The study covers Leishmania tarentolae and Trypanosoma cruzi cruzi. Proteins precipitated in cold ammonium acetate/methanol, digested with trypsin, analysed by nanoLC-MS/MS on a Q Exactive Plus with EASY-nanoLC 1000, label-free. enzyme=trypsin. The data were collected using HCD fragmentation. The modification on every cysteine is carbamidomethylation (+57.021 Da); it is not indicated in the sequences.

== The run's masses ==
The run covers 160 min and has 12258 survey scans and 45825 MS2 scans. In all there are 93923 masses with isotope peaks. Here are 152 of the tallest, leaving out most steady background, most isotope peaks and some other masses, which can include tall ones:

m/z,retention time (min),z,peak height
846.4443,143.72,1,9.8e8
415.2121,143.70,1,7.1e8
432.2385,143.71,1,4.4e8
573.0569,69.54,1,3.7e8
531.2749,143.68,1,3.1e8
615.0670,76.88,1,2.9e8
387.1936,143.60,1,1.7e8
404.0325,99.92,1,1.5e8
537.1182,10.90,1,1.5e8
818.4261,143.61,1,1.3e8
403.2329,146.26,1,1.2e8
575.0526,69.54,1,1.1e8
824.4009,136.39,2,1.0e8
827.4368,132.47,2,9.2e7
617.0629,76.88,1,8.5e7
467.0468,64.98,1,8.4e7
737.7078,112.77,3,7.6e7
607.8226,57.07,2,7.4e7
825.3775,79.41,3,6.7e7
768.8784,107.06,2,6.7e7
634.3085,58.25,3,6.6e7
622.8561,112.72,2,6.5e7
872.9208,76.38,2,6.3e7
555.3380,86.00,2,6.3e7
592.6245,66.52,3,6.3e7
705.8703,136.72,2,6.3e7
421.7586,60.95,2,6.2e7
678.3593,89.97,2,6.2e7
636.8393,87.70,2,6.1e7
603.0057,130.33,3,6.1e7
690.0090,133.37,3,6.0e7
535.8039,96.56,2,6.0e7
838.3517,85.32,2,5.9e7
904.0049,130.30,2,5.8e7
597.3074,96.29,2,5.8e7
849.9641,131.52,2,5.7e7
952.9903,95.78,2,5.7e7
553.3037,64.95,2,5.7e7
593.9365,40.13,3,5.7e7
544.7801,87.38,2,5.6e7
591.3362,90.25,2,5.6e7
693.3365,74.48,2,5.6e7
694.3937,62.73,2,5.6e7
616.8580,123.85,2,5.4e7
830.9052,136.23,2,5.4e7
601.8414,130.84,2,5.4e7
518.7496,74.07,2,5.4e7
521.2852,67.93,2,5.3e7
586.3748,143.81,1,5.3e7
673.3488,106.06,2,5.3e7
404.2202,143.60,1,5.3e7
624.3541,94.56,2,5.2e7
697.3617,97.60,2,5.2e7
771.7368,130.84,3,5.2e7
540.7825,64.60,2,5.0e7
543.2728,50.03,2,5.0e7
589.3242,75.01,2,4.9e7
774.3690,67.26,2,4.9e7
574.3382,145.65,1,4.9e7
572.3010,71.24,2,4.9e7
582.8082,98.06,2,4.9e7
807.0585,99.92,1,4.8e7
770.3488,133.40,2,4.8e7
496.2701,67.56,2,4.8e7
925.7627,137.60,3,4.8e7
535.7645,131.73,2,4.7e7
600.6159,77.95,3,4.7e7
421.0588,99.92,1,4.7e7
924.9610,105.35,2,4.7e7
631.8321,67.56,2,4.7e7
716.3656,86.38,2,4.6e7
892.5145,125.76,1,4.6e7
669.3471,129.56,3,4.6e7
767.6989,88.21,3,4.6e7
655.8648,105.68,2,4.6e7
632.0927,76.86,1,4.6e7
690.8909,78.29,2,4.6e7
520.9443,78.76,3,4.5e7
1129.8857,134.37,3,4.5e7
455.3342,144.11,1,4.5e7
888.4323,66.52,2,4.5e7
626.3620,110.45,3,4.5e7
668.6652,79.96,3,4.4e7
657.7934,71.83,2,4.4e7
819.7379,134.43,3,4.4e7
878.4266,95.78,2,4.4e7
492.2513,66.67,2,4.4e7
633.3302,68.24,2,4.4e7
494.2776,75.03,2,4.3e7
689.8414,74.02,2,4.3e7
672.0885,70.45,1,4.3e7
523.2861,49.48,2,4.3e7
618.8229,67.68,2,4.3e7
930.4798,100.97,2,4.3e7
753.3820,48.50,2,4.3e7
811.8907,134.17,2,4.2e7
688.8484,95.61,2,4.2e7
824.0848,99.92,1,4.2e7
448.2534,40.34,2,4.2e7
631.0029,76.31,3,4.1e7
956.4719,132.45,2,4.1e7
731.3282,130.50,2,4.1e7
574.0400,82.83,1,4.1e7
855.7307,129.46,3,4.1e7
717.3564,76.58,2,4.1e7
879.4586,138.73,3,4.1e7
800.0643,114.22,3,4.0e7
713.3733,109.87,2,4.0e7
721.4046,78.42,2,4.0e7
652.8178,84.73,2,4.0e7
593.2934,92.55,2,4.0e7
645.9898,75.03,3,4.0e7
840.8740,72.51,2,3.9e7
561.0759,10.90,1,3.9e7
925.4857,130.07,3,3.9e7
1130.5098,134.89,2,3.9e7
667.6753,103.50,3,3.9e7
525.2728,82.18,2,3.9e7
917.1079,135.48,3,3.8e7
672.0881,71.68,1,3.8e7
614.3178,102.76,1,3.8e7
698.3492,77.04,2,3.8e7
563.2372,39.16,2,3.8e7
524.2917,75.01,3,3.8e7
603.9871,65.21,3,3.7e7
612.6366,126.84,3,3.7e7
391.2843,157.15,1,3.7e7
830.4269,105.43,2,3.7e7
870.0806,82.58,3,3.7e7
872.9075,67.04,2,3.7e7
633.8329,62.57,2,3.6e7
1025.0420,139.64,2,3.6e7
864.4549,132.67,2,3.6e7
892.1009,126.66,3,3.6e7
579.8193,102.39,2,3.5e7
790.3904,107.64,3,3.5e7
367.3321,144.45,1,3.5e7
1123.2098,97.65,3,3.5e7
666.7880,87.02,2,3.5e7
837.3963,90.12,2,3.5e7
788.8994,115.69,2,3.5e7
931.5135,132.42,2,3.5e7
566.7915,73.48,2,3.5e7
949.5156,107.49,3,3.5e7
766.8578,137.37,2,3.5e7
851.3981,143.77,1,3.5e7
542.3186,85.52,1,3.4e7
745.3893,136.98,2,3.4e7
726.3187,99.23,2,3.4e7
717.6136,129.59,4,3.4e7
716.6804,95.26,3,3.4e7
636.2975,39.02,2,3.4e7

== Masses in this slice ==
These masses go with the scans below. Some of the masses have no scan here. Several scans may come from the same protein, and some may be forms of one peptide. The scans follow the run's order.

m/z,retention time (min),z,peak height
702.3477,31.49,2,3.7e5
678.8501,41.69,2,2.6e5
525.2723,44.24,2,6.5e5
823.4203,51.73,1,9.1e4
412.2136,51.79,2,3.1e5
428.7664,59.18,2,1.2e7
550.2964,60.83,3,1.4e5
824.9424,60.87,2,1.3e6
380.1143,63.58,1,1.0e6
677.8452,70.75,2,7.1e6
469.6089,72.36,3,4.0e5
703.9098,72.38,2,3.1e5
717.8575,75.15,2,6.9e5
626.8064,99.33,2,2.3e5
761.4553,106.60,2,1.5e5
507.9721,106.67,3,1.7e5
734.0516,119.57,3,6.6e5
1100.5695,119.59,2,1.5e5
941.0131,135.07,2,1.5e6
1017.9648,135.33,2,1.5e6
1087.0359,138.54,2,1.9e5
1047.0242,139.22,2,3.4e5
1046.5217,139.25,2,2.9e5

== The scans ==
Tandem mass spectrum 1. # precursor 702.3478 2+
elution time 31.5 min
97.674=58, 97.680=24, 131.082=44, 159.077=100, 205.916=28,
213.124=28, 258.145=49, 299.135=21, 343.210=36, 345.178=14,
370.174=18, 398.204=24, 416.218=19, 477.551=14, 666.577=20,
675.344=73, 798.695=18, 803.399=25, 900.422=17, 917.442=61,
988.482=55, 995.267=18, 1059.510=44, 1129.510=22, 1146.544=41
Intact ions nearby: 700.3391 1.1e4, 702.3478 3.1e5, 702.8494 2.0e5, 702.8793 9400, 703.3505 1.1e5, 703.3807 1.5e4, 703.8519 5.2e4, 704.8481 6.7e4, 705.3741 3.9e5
Best match: SAVSAANQGSSTPAR
Match confidence: 0.99
Assignments: [(131.08, "a2"), (159.08, "b2"), (258.15, "b3"), (343.21, "y3"), (345.18, "b4"), (398.20, "b5-H2O"), (416.22, "b5"), (675.34, "y7"), (803.40, "y8"), (900.42, "y9-NH3"), (917.44, "y9"), (988.48, "y10"), (1059.51, "y11"), (1129.51, "y12-NH3"), (1146.54, "y12")]

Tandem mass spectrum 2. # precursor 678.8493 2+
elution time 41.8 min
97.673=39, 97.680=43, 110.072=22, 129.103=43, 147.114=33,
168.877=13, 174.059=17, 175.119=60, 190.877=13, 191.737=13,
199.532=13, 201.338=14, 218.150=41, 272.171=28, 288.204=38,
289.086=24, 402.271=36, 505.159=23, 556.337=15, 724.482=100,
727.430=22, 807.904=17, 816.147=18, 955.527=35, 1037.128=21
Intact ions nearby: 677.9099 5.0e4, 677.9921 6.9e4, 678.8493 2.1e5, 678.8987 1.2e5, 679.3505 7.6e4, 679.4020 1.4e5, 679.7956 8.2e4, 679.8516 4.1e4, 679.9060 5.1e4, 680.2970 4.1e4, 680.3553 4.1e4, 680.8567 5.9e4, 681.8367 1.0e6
Best match: (ac)-MDSEQPKKVPR
Match confidence: 0.70
Assignments: [(174.06, "b1"), (175.12, "y1"), (272.17, "y2"), (289.09, "b2"), (505.16, "b4"), (724.48, "y6")]

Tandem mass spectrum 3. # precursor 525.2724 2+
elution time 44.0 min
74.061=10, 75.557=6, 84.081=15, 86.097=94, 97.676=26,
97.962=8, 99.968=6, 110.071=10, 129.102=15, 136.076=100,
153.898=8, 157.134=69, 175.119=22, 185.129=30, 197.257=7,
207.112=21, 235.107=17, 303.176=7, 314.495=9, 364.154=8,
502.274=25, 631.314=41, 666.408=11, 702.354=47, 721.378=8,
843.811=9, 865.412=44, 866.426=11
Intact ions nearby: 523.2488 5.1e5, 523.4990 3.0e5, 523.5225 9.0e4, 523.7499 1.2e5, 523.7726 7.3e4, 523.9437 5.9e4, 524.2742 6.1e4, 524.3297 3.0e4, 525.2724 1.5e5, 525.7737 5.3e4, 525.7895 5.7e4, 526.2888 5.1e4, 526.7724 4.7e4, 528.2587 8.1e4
Best match: ALYAEAQQR
Match confidence: 0.99
Assignments: [(86.10, "imm L/I"), (136.08, "imm Y"), (157.13, "a2"), (175.12, "y1"), (185.13, "b2"), (207.11, "internal-YA-CO"), (235.11, "internal-YA"), (303.18, "y2"), (502.27, "y4"), (631.31, "y5"), (702.35, "y6"), (865.41, "y7")]

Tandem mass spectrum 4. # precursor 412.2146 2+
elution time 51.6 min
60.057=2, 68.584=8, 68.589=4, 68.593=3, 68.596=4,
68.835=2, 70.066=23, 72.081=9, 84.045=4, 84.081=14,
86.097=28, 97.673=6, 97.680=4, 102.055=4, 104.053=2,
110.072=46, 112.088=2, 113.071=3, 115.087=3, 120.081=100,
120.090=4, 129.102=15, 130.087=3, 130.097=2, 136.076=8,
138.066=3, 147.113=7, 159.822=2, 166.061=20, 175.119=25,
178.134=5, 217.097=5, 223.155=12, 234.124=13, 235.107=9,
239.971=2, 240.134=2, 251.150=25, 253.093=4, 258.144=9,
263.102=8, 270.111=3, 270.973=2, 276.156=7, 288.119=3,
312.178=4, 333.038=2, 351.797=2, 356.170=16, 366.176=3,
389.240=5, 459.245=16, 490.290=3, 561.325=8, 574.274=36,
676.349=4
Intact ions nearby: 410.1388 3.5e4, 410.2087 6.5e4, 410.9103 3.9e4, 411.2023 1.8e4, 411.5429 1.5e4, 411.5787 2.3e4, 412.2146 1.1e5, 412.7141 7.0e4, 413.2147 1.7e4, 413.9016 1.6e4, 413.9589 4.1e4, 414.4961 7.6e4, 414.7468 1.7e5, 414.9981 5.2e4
Best match: FDATLEK
Match confidence: 0.99
Assignments: [(84.05, "imm E-H2O"), (84.08, "imm K-NH3"), (86.10, "imm L/I"), (102.06, "imm E"), (120.08, "imm F"), (129.10, "y1-H2O"), (130.09, "y1-NH3"), (147.11, "y1"), (235.11, "a2"), (258.14, "y2-H2O"), (263.10, "b2"), (270.11, "internal-DAT-H2O"), (276.16, "y2"), (288.12, "internal-DAT"), (389.24, "y3"), (490.29, "y4"), (561.33, "y5"), (676.35, "y6")]

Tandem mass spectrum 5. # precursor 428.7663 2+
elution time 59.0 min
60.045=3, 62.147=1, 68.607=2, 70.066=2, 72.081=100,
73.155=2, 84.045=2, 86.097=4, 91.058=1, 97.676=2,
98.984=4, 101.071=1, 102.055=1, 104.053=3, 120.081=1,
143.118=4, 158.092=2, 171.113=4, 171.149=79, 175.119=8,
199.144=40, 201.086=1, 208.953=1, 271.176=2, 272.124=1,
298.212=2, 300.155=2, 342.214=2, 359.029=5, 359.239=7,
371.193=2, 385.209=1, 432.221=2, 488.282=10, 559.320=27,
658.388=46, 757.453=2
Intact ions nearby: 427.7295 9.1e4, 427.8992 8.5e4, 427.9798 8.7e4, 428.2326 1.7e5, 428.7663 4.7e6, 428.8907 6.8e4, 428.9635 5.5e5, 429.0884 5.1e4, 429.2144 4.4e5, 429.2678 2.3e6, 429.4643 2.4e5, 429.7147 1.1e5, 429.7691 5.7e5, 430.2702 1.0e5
Best match: VVVDGLVR
Match confidence: 0.55
Assignments: [(72.08, "imm V"), (86.10, "imm L/I"), (143.12, "internal-GL-CO"), (158.09, "y1-NH3"), (171.11, "internal-GL"), (171.15, "a2"), (175.12, "y1"), (199.14, "b2"), (272.12, "internal-VDG"), (298.21, "b3"), (371.19, "internal-VVDG"), (385.21, "internal-VDGL"), (559.32, "y5"), (658.39, "y6"), (757.45, "y7")]

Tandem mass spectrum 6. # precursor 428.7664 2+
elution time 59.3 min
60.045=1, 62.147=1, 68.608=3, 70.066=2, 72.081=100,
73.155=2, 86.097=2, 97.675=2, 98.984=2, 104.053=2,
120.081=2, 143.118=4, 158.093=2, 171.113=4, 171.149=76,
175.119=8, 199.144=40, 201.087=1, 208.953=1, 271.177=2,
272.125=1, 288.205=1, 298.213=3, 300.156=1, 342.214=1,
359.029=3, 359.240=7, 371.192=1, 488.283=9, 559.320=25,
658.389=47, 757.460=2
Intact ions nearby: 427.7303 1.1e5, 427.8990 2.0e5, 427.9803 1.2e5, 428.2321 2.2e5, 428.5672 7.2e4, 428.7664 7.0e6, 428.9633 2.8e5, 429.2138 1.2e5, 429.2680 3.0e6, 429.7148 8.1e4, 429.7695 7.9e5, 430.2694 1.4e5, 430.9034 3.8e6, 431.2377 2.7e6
Best match: VVVDGLVR
Match confidence: 0.40
Could also be: VVLEQIR, 0.35; VVLADALR, 0.15
Assignments for the first candidate: [(72.08, "imm V"), (86.10, "imm L/I"), (143.12, "internal-GL-CO"), (158.09, "y1-NH3"), (171.11, "internal-GL"), (171.15, "a2"), (175.12, "y1"), (199.14, "b2"), (272.13, "internal-VDG"), (298.21, "b3"), (371.19, "internal-VVDG"), (559.32, "y5"), (658.39, "y6"), (757.46, "y7")]

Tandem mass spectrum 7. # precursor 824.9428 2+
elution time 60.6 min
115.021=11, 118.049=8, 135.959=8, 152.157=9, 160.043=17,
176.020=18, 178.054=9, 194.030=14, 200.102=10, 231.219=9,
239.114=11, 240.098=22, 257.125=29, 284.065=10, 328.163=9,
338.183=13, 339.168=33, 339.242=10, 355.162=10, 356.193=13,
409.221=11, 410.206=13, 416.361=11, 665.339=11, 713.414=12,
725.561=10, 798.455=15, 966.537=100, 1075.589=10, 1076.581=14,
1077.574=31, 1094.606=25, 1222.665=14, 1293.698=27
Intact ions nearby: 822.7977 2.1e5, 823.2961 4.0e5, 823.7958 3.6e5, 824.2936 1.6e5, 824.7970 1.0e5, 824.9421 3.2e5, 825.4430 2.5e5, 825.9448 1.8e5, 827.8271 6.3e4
Best match: QQVAQQPAPEAVVQR
Match confidence: 0.90
Assignments: [(200.10, "internal-AQ"), (239.11, "b2-H2O"), (240.10, "b2-NH3"), (257.13, "b2"), (328.16, "internal-AQQ"), (338.18, "b3-H2O"), (339.17, "b3-NH3"), (356.19, "b3"), (409.22, "b4-H2O"), (410.21, "b4-NH3"), (665.34, "b6-H2O"), (798.46, "y7"), (966.54, "y9"), (1076.58, "y10-H2O"), (1077.57, "y10-NH3"), (1094.61, "y10"), (1222.67, "y11"), (1293.70, "y12")]

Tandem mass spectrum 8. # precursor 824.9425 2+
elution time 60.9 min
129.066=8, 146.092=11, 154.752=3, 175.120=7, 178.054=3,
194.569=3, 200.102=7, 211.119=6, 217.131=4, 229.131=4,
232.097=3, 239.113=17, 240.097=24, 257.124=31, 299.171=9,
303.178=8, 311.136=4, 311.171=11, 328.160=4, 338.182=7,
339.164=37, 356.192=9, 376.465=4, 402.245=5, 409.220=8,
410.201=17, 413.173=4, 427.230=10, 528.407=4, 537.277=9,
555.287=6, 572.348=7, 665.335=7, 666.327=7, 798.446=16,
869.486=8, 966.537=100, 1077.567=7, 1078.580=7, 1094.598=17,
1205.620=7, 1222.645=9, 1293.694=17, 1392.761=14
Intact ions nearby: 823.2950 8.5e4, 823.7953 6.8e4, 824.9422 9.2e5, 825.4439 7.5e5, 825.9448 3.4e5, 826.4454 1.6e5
The same precursor as scan 7 and at about the same time. Recurring here: that scan's b2, b3, y7, y9, y10, y11 and y12.
Best match: QQVAQQPAPEAVVQR
Match confidence: 0.99
Assignments: [(175.12, "y1"), (200.10, "internal-AQ"), (229.13, "a2"), (239.11, "b2-H2O"), (240.10, "b2-NH3"), (257.12, "b2"), (299.17, "internal-QVA"), (303.18, "y2"), (328.16, "internal-AQQ"), (338.18, "b3-H2O"), (339.16, "b3-NH3"), (356.19, "b3"), (402.25, "y3"), (409.22, "b4-H2O"), (410.20, "b4-NH3"), (427.23, "b4"), (537.28, "b5-H2O"), (555.29, "b5"), (572.35, "y5"), (665.34, "b6-H2O"), (666.33, "b6-NH3"), (798.45, "y7"), (869.49, "y8"), (966.54, "y9"), (1077.57, "y10-NH3"), (1094.60, "y10"), (1205.62, "y11-NH3"), (1222.65, "y11"), (1293.69, "y12"), (1392.76, "y13")]

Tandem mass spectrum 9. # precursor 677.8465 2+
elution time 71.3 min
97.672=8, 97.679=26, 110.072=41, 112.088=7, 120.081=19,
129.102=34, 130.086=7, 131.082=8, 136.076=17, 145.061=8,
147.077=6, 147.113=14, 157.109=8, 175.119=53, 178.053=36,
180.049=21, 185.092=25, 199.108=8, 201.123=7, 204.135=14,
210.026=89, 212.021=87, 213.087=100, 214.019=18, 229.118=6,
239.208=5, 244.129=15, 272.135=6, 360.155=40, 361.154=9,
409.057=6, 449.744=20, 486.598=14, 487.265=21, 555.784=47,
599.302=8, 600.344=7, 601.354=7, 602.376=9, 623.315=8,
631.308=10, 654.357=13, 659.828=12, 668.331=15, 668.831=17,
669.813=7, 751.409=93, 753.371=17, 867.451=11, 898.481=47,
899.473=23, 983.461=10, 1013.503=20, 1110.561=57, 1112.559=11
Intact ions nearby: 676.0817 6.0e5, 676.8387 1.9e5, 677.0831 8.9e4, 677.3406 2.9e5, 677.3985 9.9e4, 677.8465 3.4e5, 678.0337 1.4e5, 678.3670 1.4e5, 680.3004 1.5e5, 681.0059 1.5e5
Best match: no peptide assigned
Seems to contain ions of: SGVPDFPSTYRK/2 at m/z 677.34, with b2 145.06, y1 147.11, b3 244.13, y5 654.36, y6 751.41, y7 898.48, y8 1013.50, y9 1110.56

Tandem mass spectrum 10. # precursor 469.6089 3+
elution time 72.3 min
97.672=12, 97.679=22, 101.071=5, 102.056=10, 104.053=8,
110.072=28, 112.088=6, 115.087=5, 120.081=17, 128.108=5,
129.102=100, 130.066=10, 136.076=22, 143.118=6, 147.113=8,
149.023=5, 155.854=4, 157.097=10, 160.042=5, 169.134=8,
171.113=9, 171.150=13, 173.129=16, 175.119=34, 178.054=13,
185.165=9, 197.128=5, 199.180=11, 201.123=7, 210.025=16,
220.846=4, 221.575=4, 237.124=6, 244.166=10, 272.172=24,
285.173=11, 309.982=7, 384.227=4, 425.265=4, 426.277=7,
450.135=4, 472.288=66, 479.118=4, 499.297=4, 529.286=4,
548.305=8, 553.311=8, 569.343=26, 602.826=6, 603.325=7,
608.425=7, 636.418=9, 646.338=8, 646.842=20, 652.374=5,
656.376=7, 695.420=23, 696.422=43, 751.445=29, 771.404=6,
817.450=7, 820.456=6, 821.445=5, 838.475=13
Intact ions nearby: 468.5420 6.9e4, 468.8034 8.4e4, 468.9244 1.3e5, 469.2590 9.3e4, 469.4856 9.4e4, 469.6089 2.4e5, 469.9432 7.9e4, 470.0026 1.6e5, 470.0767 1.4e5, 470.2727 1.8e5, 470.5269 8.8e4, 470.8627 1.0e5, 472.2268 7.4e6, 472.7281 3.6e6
Best match: VVRAPLDSPPSLR
Match confidence: 0.99
Assignments: [(112.09, "imm R-NH3"), (171.15, "a2"), (175.12, "y1"), (285.17, "y5++"), (426.28, "b4"), (472.29, "y4"), (569.34, "y5"), (608.43, "a6"), (636.42, "b6"), (656.38, "y6"), (751.45, "b7"), (771.40, "y7"), (820.46, "b8-H2O"), (821.45, "b8-NH3"), (838.48, "b8")]

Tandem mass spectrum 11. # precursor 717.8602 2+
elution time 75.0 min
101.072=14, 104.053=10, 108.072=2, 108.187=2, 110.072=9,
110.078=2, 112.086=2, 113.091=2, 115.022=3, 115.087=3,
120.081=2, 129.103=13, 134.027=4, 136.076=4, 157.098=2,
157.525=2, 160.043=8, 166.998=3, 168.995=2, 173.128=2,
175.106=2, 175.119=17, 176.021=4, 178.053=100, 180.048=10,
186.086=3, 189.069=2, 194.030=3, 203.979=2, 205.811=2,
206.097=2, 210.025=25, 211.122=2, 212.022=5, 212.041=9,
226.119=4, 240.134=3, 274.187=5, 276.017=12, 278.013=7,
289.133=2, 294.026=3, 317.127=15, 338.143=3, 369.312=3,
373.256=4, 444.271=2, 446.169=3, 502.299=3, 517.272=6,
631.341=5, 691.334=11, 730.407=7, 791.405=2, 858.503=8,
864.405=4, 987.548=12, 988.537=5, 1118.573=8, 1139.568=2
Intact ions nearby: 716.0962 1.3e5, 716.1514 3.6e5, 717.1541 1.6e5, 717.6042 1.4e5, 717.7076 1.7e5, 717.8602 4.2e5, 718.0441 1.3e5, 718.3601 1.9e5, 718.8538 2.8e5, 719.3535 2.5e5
Best match: MGQMEKVEEVVR
Match confidence: 0.99
Assignments: [(101.07, "imm Q"), (104.05, "imm M"), (112.09, "imm R-NH3"), (175.12, "y1"), (189.07, "b2"), (274.19, "y2"), (289.13, "a3"), (317.13, "b3"), (373.26, "y3"), (446.17, "internal-GQME"), (502.30, "y4"), (631.34, "y5"), (730.41, "y6"), (858.50, "y7"), (987.55, "y8"), (1118.57, "y9")]

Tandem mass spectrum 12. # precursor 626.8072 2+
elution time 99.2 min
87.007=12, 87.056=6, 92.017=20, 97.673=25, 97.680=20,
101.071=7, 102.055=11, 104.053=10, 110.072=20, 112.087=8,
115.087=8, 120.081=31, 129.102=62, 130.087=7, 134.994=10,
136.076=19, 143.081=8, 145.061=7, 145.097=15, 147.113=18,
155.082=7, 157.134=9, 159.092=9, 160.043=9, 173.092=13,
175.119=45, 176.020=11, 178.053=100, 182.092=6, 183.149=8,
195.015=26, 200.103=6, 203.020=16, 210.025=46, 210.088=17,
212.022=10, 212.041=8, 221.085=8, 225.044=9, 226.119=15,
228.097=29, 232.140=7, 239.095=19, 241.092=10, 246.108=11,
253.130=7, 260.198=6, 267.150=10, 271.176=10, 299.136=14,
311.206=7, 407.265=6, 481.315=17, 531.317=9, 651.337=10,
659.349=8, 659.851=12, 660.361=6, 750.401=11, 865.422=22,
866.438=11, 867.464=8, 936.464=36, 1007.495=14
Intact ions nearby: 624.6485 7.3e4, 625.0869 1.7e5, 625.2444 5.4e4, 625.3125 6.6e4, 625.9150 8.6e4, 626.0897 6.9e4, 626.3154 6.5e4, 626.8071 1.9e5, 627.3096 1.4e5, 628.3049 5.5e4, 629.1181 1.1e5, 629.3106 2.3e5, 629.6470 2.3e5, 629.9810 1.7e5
Best match: GSTAADVDEFLK
Match confidence: 0.99
Assignments: [(102.06, "imm E"), (120.08, "imm F"), (129.10, "y1-H2O"), (130.09, "y1-NH3"), (145.06, "b2"), (147.11, "y1"), (228.10, "b3-H2O"), (246.11, "b3"), (260.20, "y2"), (299.14, "b4-H2O"), (407.27, "y3"), (651.34, "y5"), (750.40, "y6"), (865.42, "y7"), (936.46, "y8"), (1007.50, "y9")]

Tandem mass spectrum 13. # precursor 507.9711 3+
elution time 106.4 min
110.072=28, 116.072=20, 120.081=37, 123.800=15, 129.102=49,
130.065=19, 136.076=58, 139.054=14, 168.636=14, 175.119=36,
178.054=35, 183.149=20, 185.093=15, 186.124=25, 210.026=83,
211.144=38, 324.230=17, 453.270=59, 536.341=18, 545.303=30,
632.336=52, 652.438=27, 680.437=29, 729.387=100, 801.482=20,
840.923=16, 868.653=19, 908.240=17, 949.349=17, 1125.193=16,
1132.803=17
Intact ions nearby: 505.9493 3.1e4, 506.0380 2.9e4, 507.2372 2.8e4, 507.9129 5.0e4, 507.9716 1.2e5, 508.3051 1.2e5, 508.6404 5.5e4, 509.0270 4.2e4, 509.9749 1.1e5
Best match: KVPLIEIPSIQER
Match confidence: 0.90
Assignments: [(175.12, "y1"), (211.14, "b2-NH3"), (324.23, "internal-PLI"), (453.27, "internal-PLIE"), (545.30, "y4"), (632.34, "y5"), (652.44, "a6"), (680.44, "b6"), (729.39, "y6")]

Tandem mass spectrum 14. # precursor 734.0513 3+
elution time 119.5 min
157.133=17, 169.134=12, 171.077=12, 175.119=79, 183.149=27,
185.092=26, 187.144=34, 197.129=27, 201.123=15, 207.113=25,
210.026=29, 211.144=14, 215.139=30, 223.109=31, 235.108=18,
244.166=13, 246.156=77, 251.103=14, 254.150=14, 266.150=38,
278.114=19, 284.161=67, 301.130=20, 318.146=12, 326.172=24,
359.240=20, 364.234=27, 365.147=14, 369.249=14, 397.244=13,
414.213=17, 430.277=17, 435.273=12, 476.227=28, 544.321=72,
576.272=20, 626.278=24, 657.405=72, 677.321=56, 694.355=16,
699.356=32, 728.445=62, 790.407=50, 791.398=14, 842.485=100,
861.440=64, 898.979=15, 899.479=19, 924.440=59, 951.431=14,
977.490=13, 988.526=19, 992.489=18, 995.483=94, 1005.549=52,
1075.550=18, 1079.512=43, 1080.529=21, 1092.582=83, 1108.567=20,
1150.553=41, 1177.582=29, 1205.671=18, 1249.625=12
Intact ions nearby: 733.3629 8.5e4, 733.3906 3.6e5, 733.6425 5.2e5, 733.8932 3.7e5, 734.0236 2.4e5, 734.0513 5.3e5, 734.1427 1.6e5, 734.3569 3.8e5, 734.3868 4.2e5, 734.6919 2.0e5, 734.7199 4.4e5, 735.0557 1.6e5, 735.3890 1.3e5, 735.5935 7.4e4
Best match: LLHASGDTEALSYNALNAIAR
Match confidence: 0.99
Assignments: [(175.12, "y1"), (201.12, "internal-LS"), (223.11, "internal-SY-CO"), (246.16, "y2"), (251.10, "internal-SY"), (278.11, "internal-YN"), (359.24, "y3"), (364.23, "b3"), (365.15, "internal-SYN"), (430.28, "y4"), (435.27, "b4"), (544.32, "y5"), (657.41, "y6"), (694.36, "b7"), (728.45, "y7"), (842.49, "y8"), (924.44, "b9"), (988.53, "y9-NH3"), (995.48, "b10"), (1005.55, "y9"), (1075.55, "y10-NH3"), (1092.58, "y10"), (1108.57, "b11"), (1177.58, "b12-H2O"), (1205.67, "y11")]
Probably mixed in: RNWLEHDVASMALTSQDAR/3 at m/z 734.03, with y5 576.27, y6 677.32, b5 699.36, y7 790.41, y8 861.44, y9 992.49, y10 1079.51, y11 1150.55, y12 1249.63

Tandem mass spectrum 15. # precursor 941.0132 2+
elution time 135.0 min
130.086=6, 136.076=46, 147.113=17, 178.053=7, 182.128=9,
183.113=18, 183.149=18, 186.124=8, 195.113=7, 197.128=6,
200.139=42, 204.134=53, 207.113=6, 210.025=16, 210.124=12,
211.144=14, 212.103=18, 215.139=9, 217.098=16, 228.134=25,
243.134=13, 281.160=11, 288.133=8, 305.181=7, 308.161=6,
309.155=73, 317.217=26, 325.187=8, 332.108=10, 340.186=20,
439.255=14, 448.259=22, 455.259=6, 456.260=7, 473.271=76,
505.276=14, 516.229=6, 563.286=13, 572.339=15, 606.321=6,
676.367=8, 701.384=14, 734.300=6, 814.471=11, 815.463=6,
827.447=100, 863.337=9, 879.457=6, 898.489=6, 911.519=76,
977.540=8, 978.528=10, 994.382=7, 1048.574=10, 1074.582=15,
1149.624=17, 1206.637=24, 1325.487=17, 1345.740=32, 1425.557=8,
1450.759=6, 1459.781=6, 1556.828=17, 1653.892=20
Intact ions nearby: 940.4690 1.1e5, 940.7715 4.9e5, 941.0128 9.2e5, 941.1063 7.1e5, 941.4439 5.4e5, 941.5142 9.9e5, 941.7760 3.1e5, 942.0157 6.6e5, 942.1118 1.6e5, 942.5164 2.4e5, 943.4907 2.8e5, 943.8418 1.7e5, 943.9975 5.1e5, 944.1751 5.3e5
Best match: QVPPNPVTATTVLDMLGK
Match confidence: 0.99
Assignments: [(130.09, "y1-NH3"), (147.11, "y1"), (186.12, "y2-H2O"), (200.14, "a2"), (204.13, "y2"), (210.12, "b2-H2O"), (228.13, "b2"), (308.16, "b3-NH3"), (309.16, "internal-PPN"), (317.22, "y3"), (325.19, "b3"), (448.26, "y4"), (505.28, "internal-PPNPV"), (563.29, "y5"), (606.32, "internal-PPNPVT"), (676.37, "y6"), (827.45, "y16++"), (977.54, "y9"), (1048.57, "y10"), (1149.62, "y11"), (1345.74, "y13"), (1459.78, "y14"), (1556.83, "y15"), (1653.89, "y16")]

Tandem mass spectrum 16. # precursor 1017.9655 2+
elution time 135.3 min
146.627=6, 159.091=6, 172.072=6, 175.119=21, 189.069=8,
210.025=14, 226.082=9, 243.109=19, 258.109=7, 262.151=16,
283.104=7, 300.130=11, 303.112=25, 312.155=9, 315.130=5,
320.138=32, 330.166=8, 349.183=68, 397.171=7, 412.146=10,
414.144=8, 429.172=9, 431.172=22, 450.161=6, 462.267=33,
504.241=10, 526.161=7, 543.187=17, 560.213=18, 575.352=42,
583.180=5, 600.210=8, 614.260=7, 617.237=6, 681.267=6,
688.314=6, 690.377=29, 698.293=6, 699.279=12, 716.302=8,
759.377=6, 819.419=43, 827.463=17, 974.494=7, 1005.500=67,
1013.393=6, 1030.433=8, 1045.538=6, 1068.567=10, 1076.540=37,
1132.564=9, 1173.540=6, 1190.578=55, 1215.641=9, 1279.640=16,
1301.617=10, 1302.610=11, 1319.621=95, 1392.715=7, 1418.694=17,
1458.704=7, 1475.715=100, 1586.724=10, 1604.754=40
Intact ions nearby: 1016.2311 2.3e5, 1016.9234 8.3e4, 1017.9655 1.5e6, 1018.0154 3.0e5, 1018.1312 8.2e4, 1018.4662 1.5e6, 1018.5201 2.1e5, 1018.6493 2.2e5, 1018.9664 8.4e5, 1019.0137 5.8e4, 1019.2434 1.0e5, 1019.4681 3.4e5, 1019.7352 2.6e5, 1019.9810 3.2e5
Best match: MGNQEGVENAWEDLLSSR
Match confidence: 0.99
Assignments: [(159.09, "imm W"), (172.07, "internal-GN"), (175.12, "y1"), (189.07, "b2"), (243.11, "internal-NQ"), (258.11, "internal-QE"), (262.15, "y2"), (300.13, "internal-GNQ"), (303.11, "b3"), (315.13, "internal-QEG"), (349.18, "y3"), (414.14, "b4-NH3"), (429.17, "internal-GNQE"), (431.17, "b4"), (462.27, "y4"), (543.19, "b5-NH3"), (560.21, "b5"), (575.35, "y5"), (600.21, "b6-NH3"), (617.24, "b6"), (690.38, "y6"), (698.29, "b7-H2O"), (699.28, "b7-NH3"), (716.30, "b7"), (819.42, "y7"), (1005.50, "y8"), (1013.39, "b10-NH3"), (1030.43, "b10"), (1076.54, "y9"), (1190.58, "y10"), (1301.62, "y11-H2O"), (1302.61, "y11-H2O isotope"), (1319.62, "y11"), (1418.69, "y12"), (1475.72, "y13"), (1604.75, "y14")]

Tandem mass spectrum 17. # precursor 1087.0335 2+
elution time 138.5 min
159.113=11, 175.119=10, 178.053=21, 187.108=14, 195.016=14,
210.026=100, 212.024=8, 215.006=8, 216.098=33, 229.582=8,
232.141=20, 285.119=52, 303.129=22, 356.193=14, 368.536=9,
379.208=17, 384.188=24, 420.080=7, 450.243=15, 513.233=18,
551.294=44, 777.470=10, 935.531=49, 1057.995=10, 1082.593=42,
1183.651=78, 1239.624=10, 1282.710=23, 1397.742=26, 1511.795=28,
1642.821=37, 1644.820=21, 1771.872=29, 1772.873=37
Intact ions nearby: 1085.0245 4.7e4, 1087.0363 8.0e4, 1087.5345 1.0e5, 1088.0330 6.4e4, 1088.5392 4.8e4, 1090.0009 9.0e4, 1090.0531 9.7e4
Best match: SQSVEMNDVTFGTLITAFGR
Match confidence: 0.99
Assignments: [(159.11, "internal-SV-CO"), (175.12, "y1"), (187.11, "internal-SV"), (216.10, "b2"), (232.14, "y2"), (285.12, "b3-H2O"), (303.13, "b3"), (379.21, "y3"), (384.19, "b4-H2O"), (450.24, "y4"), (513.23, "b5-H2O"), (551.29, "y5"), (777.47, "y7"), (935.53, "y9"), (1082.59, "y10"), (1183.65, "y11"), (1282.71, "y12"), (1397.74, "y13"), (1511.80, "y14"), (1642.82, "y15"), (1771.87, "y16"), (1772.87, "y16 isotope")]

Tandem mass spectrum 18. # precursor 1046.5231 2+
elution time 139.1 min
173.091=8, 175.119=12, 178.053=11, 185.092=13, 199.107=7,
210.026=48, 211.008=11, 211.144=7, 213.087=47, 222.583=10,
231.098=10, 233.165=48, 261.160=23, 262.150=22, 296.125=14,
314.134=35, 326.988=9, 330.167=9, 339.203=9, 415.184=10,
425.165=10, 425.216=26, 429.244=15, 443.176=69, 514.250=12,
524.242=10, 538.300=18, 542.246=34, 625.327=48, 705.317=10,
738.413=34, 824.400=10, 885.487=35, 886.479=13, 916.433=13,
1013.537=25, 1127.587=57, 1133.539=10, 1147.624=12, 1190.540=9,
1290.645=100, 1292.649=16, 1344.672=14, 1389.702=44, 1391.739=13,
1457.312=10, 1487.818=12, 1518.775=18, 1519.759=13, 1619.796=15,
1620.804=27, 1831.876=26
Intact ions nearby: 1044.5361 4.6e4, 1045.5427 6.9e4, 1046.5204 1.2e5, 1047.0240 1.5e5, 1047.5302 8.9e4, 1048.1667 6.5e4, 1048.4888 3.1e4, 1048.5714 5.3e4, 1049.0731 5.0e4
Best match: LFPDTEVYNQFLSLYSR
Match confidence: 0.99
Assignments: [(175.12, "y1"), (185.09, "internal-PD-CO"), (213.09, "internal-PD"), (231.10, "internal-TE"), (233.17, "a2"), (261.16, "b2"), (262.15, "y2"), (296.13, "internal-PDT-H2O"), (314.13, "internal-PDT"), (330.17, "internal-TEV"), (425.22, "y3"), (443.18, "internal-PDTE"), (538.30, "y4"), (542.25, "internal-PDTEV"), (625.33, "y5"), (738.41, "y6"), (885.49, "y7"), (916.43, "y15++"), (1013.54, "y8"), (1127.59, "y9"), (1190.54, "b10-NH3"), (1290.65, "y10"), (1389.70, "y11"), (1518.78, "y12"), (1619.80, "y13"), (1620.80, "y13 isotope"), (1831.88, "y15")]

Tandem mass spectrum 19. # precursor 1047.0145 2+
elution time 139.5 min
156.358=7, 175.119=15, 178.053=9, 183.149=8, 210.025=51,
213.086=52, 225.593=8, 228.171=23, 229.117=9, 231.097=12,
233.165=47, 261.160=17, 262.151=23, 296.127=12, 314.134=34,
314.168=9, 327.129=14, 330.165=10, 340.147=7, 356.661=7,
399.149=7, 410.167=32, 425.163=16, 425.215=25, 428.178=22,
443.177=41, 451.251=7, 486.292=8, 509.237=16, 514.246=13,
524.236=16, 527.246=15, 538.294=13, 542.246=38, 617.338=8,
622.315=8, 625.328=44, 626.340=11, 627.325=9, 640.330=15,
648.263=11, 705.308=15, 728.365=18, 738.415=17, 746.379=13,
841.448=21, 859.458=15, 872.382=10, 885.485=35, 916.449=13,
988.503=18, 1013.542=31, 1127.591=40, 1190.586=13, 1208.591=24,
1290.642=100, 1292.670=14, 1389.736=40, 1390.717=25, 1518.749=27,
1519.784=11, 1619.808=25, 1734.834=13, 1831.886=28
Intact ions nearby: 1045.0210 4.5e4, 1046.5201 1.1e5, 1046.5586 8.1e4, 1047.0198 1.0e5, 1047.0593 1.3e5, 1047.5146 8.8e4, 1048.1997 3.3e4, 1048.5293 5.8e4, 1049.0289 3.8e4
Best match: LFPDTEVYNQFLSLYSR as its M+1 isotope
Match confidence: 0.90
Assignments: [(175.12, "y1"), (213.09, "internal-PD"), (229.12, "internal-EV"), (231.10, "internal-TE"), (233.17, "a2"), (261.16, "b2"), (262.15, "y2"), (314.13, "internal-PDT"), (330.17, "internal-TEV"), (425.22, "y3"), (443.18, "internal-PDTE"), (538.29, "y4"), (542.25, "internal-PDTEV"), (625.33, "y5"), (705.31, "internal-PDTEVY"), (738.42, "y6"), (885.49, "y7"), (916.45, "y15++"), (1013.54, "y8"), (1127.59, "y9"), (1290.64, "y10"), (1518.75, "y12"), (1619.81, "y13"), (1734.83, "y14"), (1831.89, "y15")]

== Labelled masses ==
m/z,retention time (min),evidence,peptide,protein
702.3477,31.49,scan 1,SAVSAANQGSSTPAR,Uncharacterized protein (A0A640KR24)
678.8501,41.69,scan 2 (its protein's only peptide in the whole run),(ac)-MDSEQPKKVPR (uncertain),"Small nuclear ribonucleoprotein Sm D2 (A0A640KR16), if the peptide is right (rests on one peptide)"
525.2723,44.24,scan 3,ALYAEAQQR,Kinetoplast polyadenylation/uridylation factor 1 (A0A640KEI5)
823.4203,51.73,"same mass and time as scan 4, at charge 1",FDATLEK,Kinetoplast polyadenylation/uridylation factor 1 (A0A640KEI5)
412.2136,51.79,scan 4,FDATLEK,Kinetoplast polyadenylation/uridylation factor 1 (A0A640KEI5)
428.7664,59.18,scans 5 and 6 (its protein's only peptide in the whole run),VVVDGLVR (uncertain),"Guanine nucleotide-binding protein subunit beta-like protein (A0A640L133), if the peptide is right (rests on one peptide)"
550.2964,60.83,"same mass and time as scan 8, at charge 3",QQVAQQPAPEAVVQR,Uncharacterized protein (A0A640KR24)
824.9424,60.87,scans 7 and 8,QQVAQQPAPEAVVQR,Uncharacterized protein (A0A640KR24)
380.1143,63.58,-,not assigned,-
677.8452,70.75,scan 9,not assigned,-
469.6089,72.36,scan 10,VVRAPLDSPPSLR,Uncharacterized protein (A0A640KR24)
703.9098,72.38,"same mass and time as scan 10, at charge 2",VVRAPLDSPPSLR,Uncharacterized protein (A0A640KR24)
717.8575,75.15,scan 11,MGQMEKVEEVVR,Kinetoplast polyadenylation/uridylation factor 1 (A0A640KEI5)
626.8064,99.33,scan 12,GSTAADVDEFLK,Kinetoplast polyadenylation/uridylation factor 1 (A0A640KEI5)
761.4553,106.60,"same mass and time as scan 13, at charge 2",KVPLIEIPSIQER,Uncharacterized protein (A0A640KR24)
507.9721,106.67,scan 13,KVPLIEIPSIQER,Uncharacterized protein (A0A640KR24)
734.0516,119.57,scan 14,LLHASGDTEALSYNALNAIAR,Kinetoplast polyadenylation/uridylation factor 1 (A0A640KEI5)
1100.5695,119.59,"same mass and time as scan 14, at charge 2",LLHASGDTEALSYNALNAIAR,Kinetoplast polyadenylation/uridylation factor 1 (A0A640KEI5)
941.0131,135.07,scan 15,QVPPNPVTATTVLDMLGK,Kinetoplast polyadenylation/uridylation factor 1 (A0A640KEI5)
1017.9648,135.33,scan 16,MGNQEGVENAWEDLLSSR,Kinetoplast polyadenylation/uridylation factor 1 (A0A640KEI5)
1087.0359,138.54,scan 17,SQSVEMNDVTFGTLITAFGR,Kinetoplast polyadenylation/uridylation factor 1 (A0A640KEI5)
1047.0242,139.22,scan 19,LFPDTEVYNQFLSLYSR as its M+1 isotope,Kinetoplast polyadenylation/uridylation factor 1 (A0A640KEI5)
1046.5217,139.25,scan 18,LFPDTEVYNQFLSLYSR,Kinetoplast polyadenylation/uridylation factor 1 (A0A640KEI5)

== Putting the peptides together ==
- Scans 1, 7, 8, 10 and 13: 4 peptides of Uncharacterized protein (LtaPh_2800400, A0A640KR24). These scans cover residues 147-159, 171-183 and 235-264 of its 598 residues.
- Scans 3, 4, 11, 12, 14, 15, 16, 17, 18 and 19: 9 peptides of Kinetoplast polyadenylation/uridylation factor 1 (LtaPh_1800100, A0A640KEI5). These scans cover residues 517-525, 546-557, 583-589, 592-611, 647-681, 698-715 and 897-929 of its 1002 residues.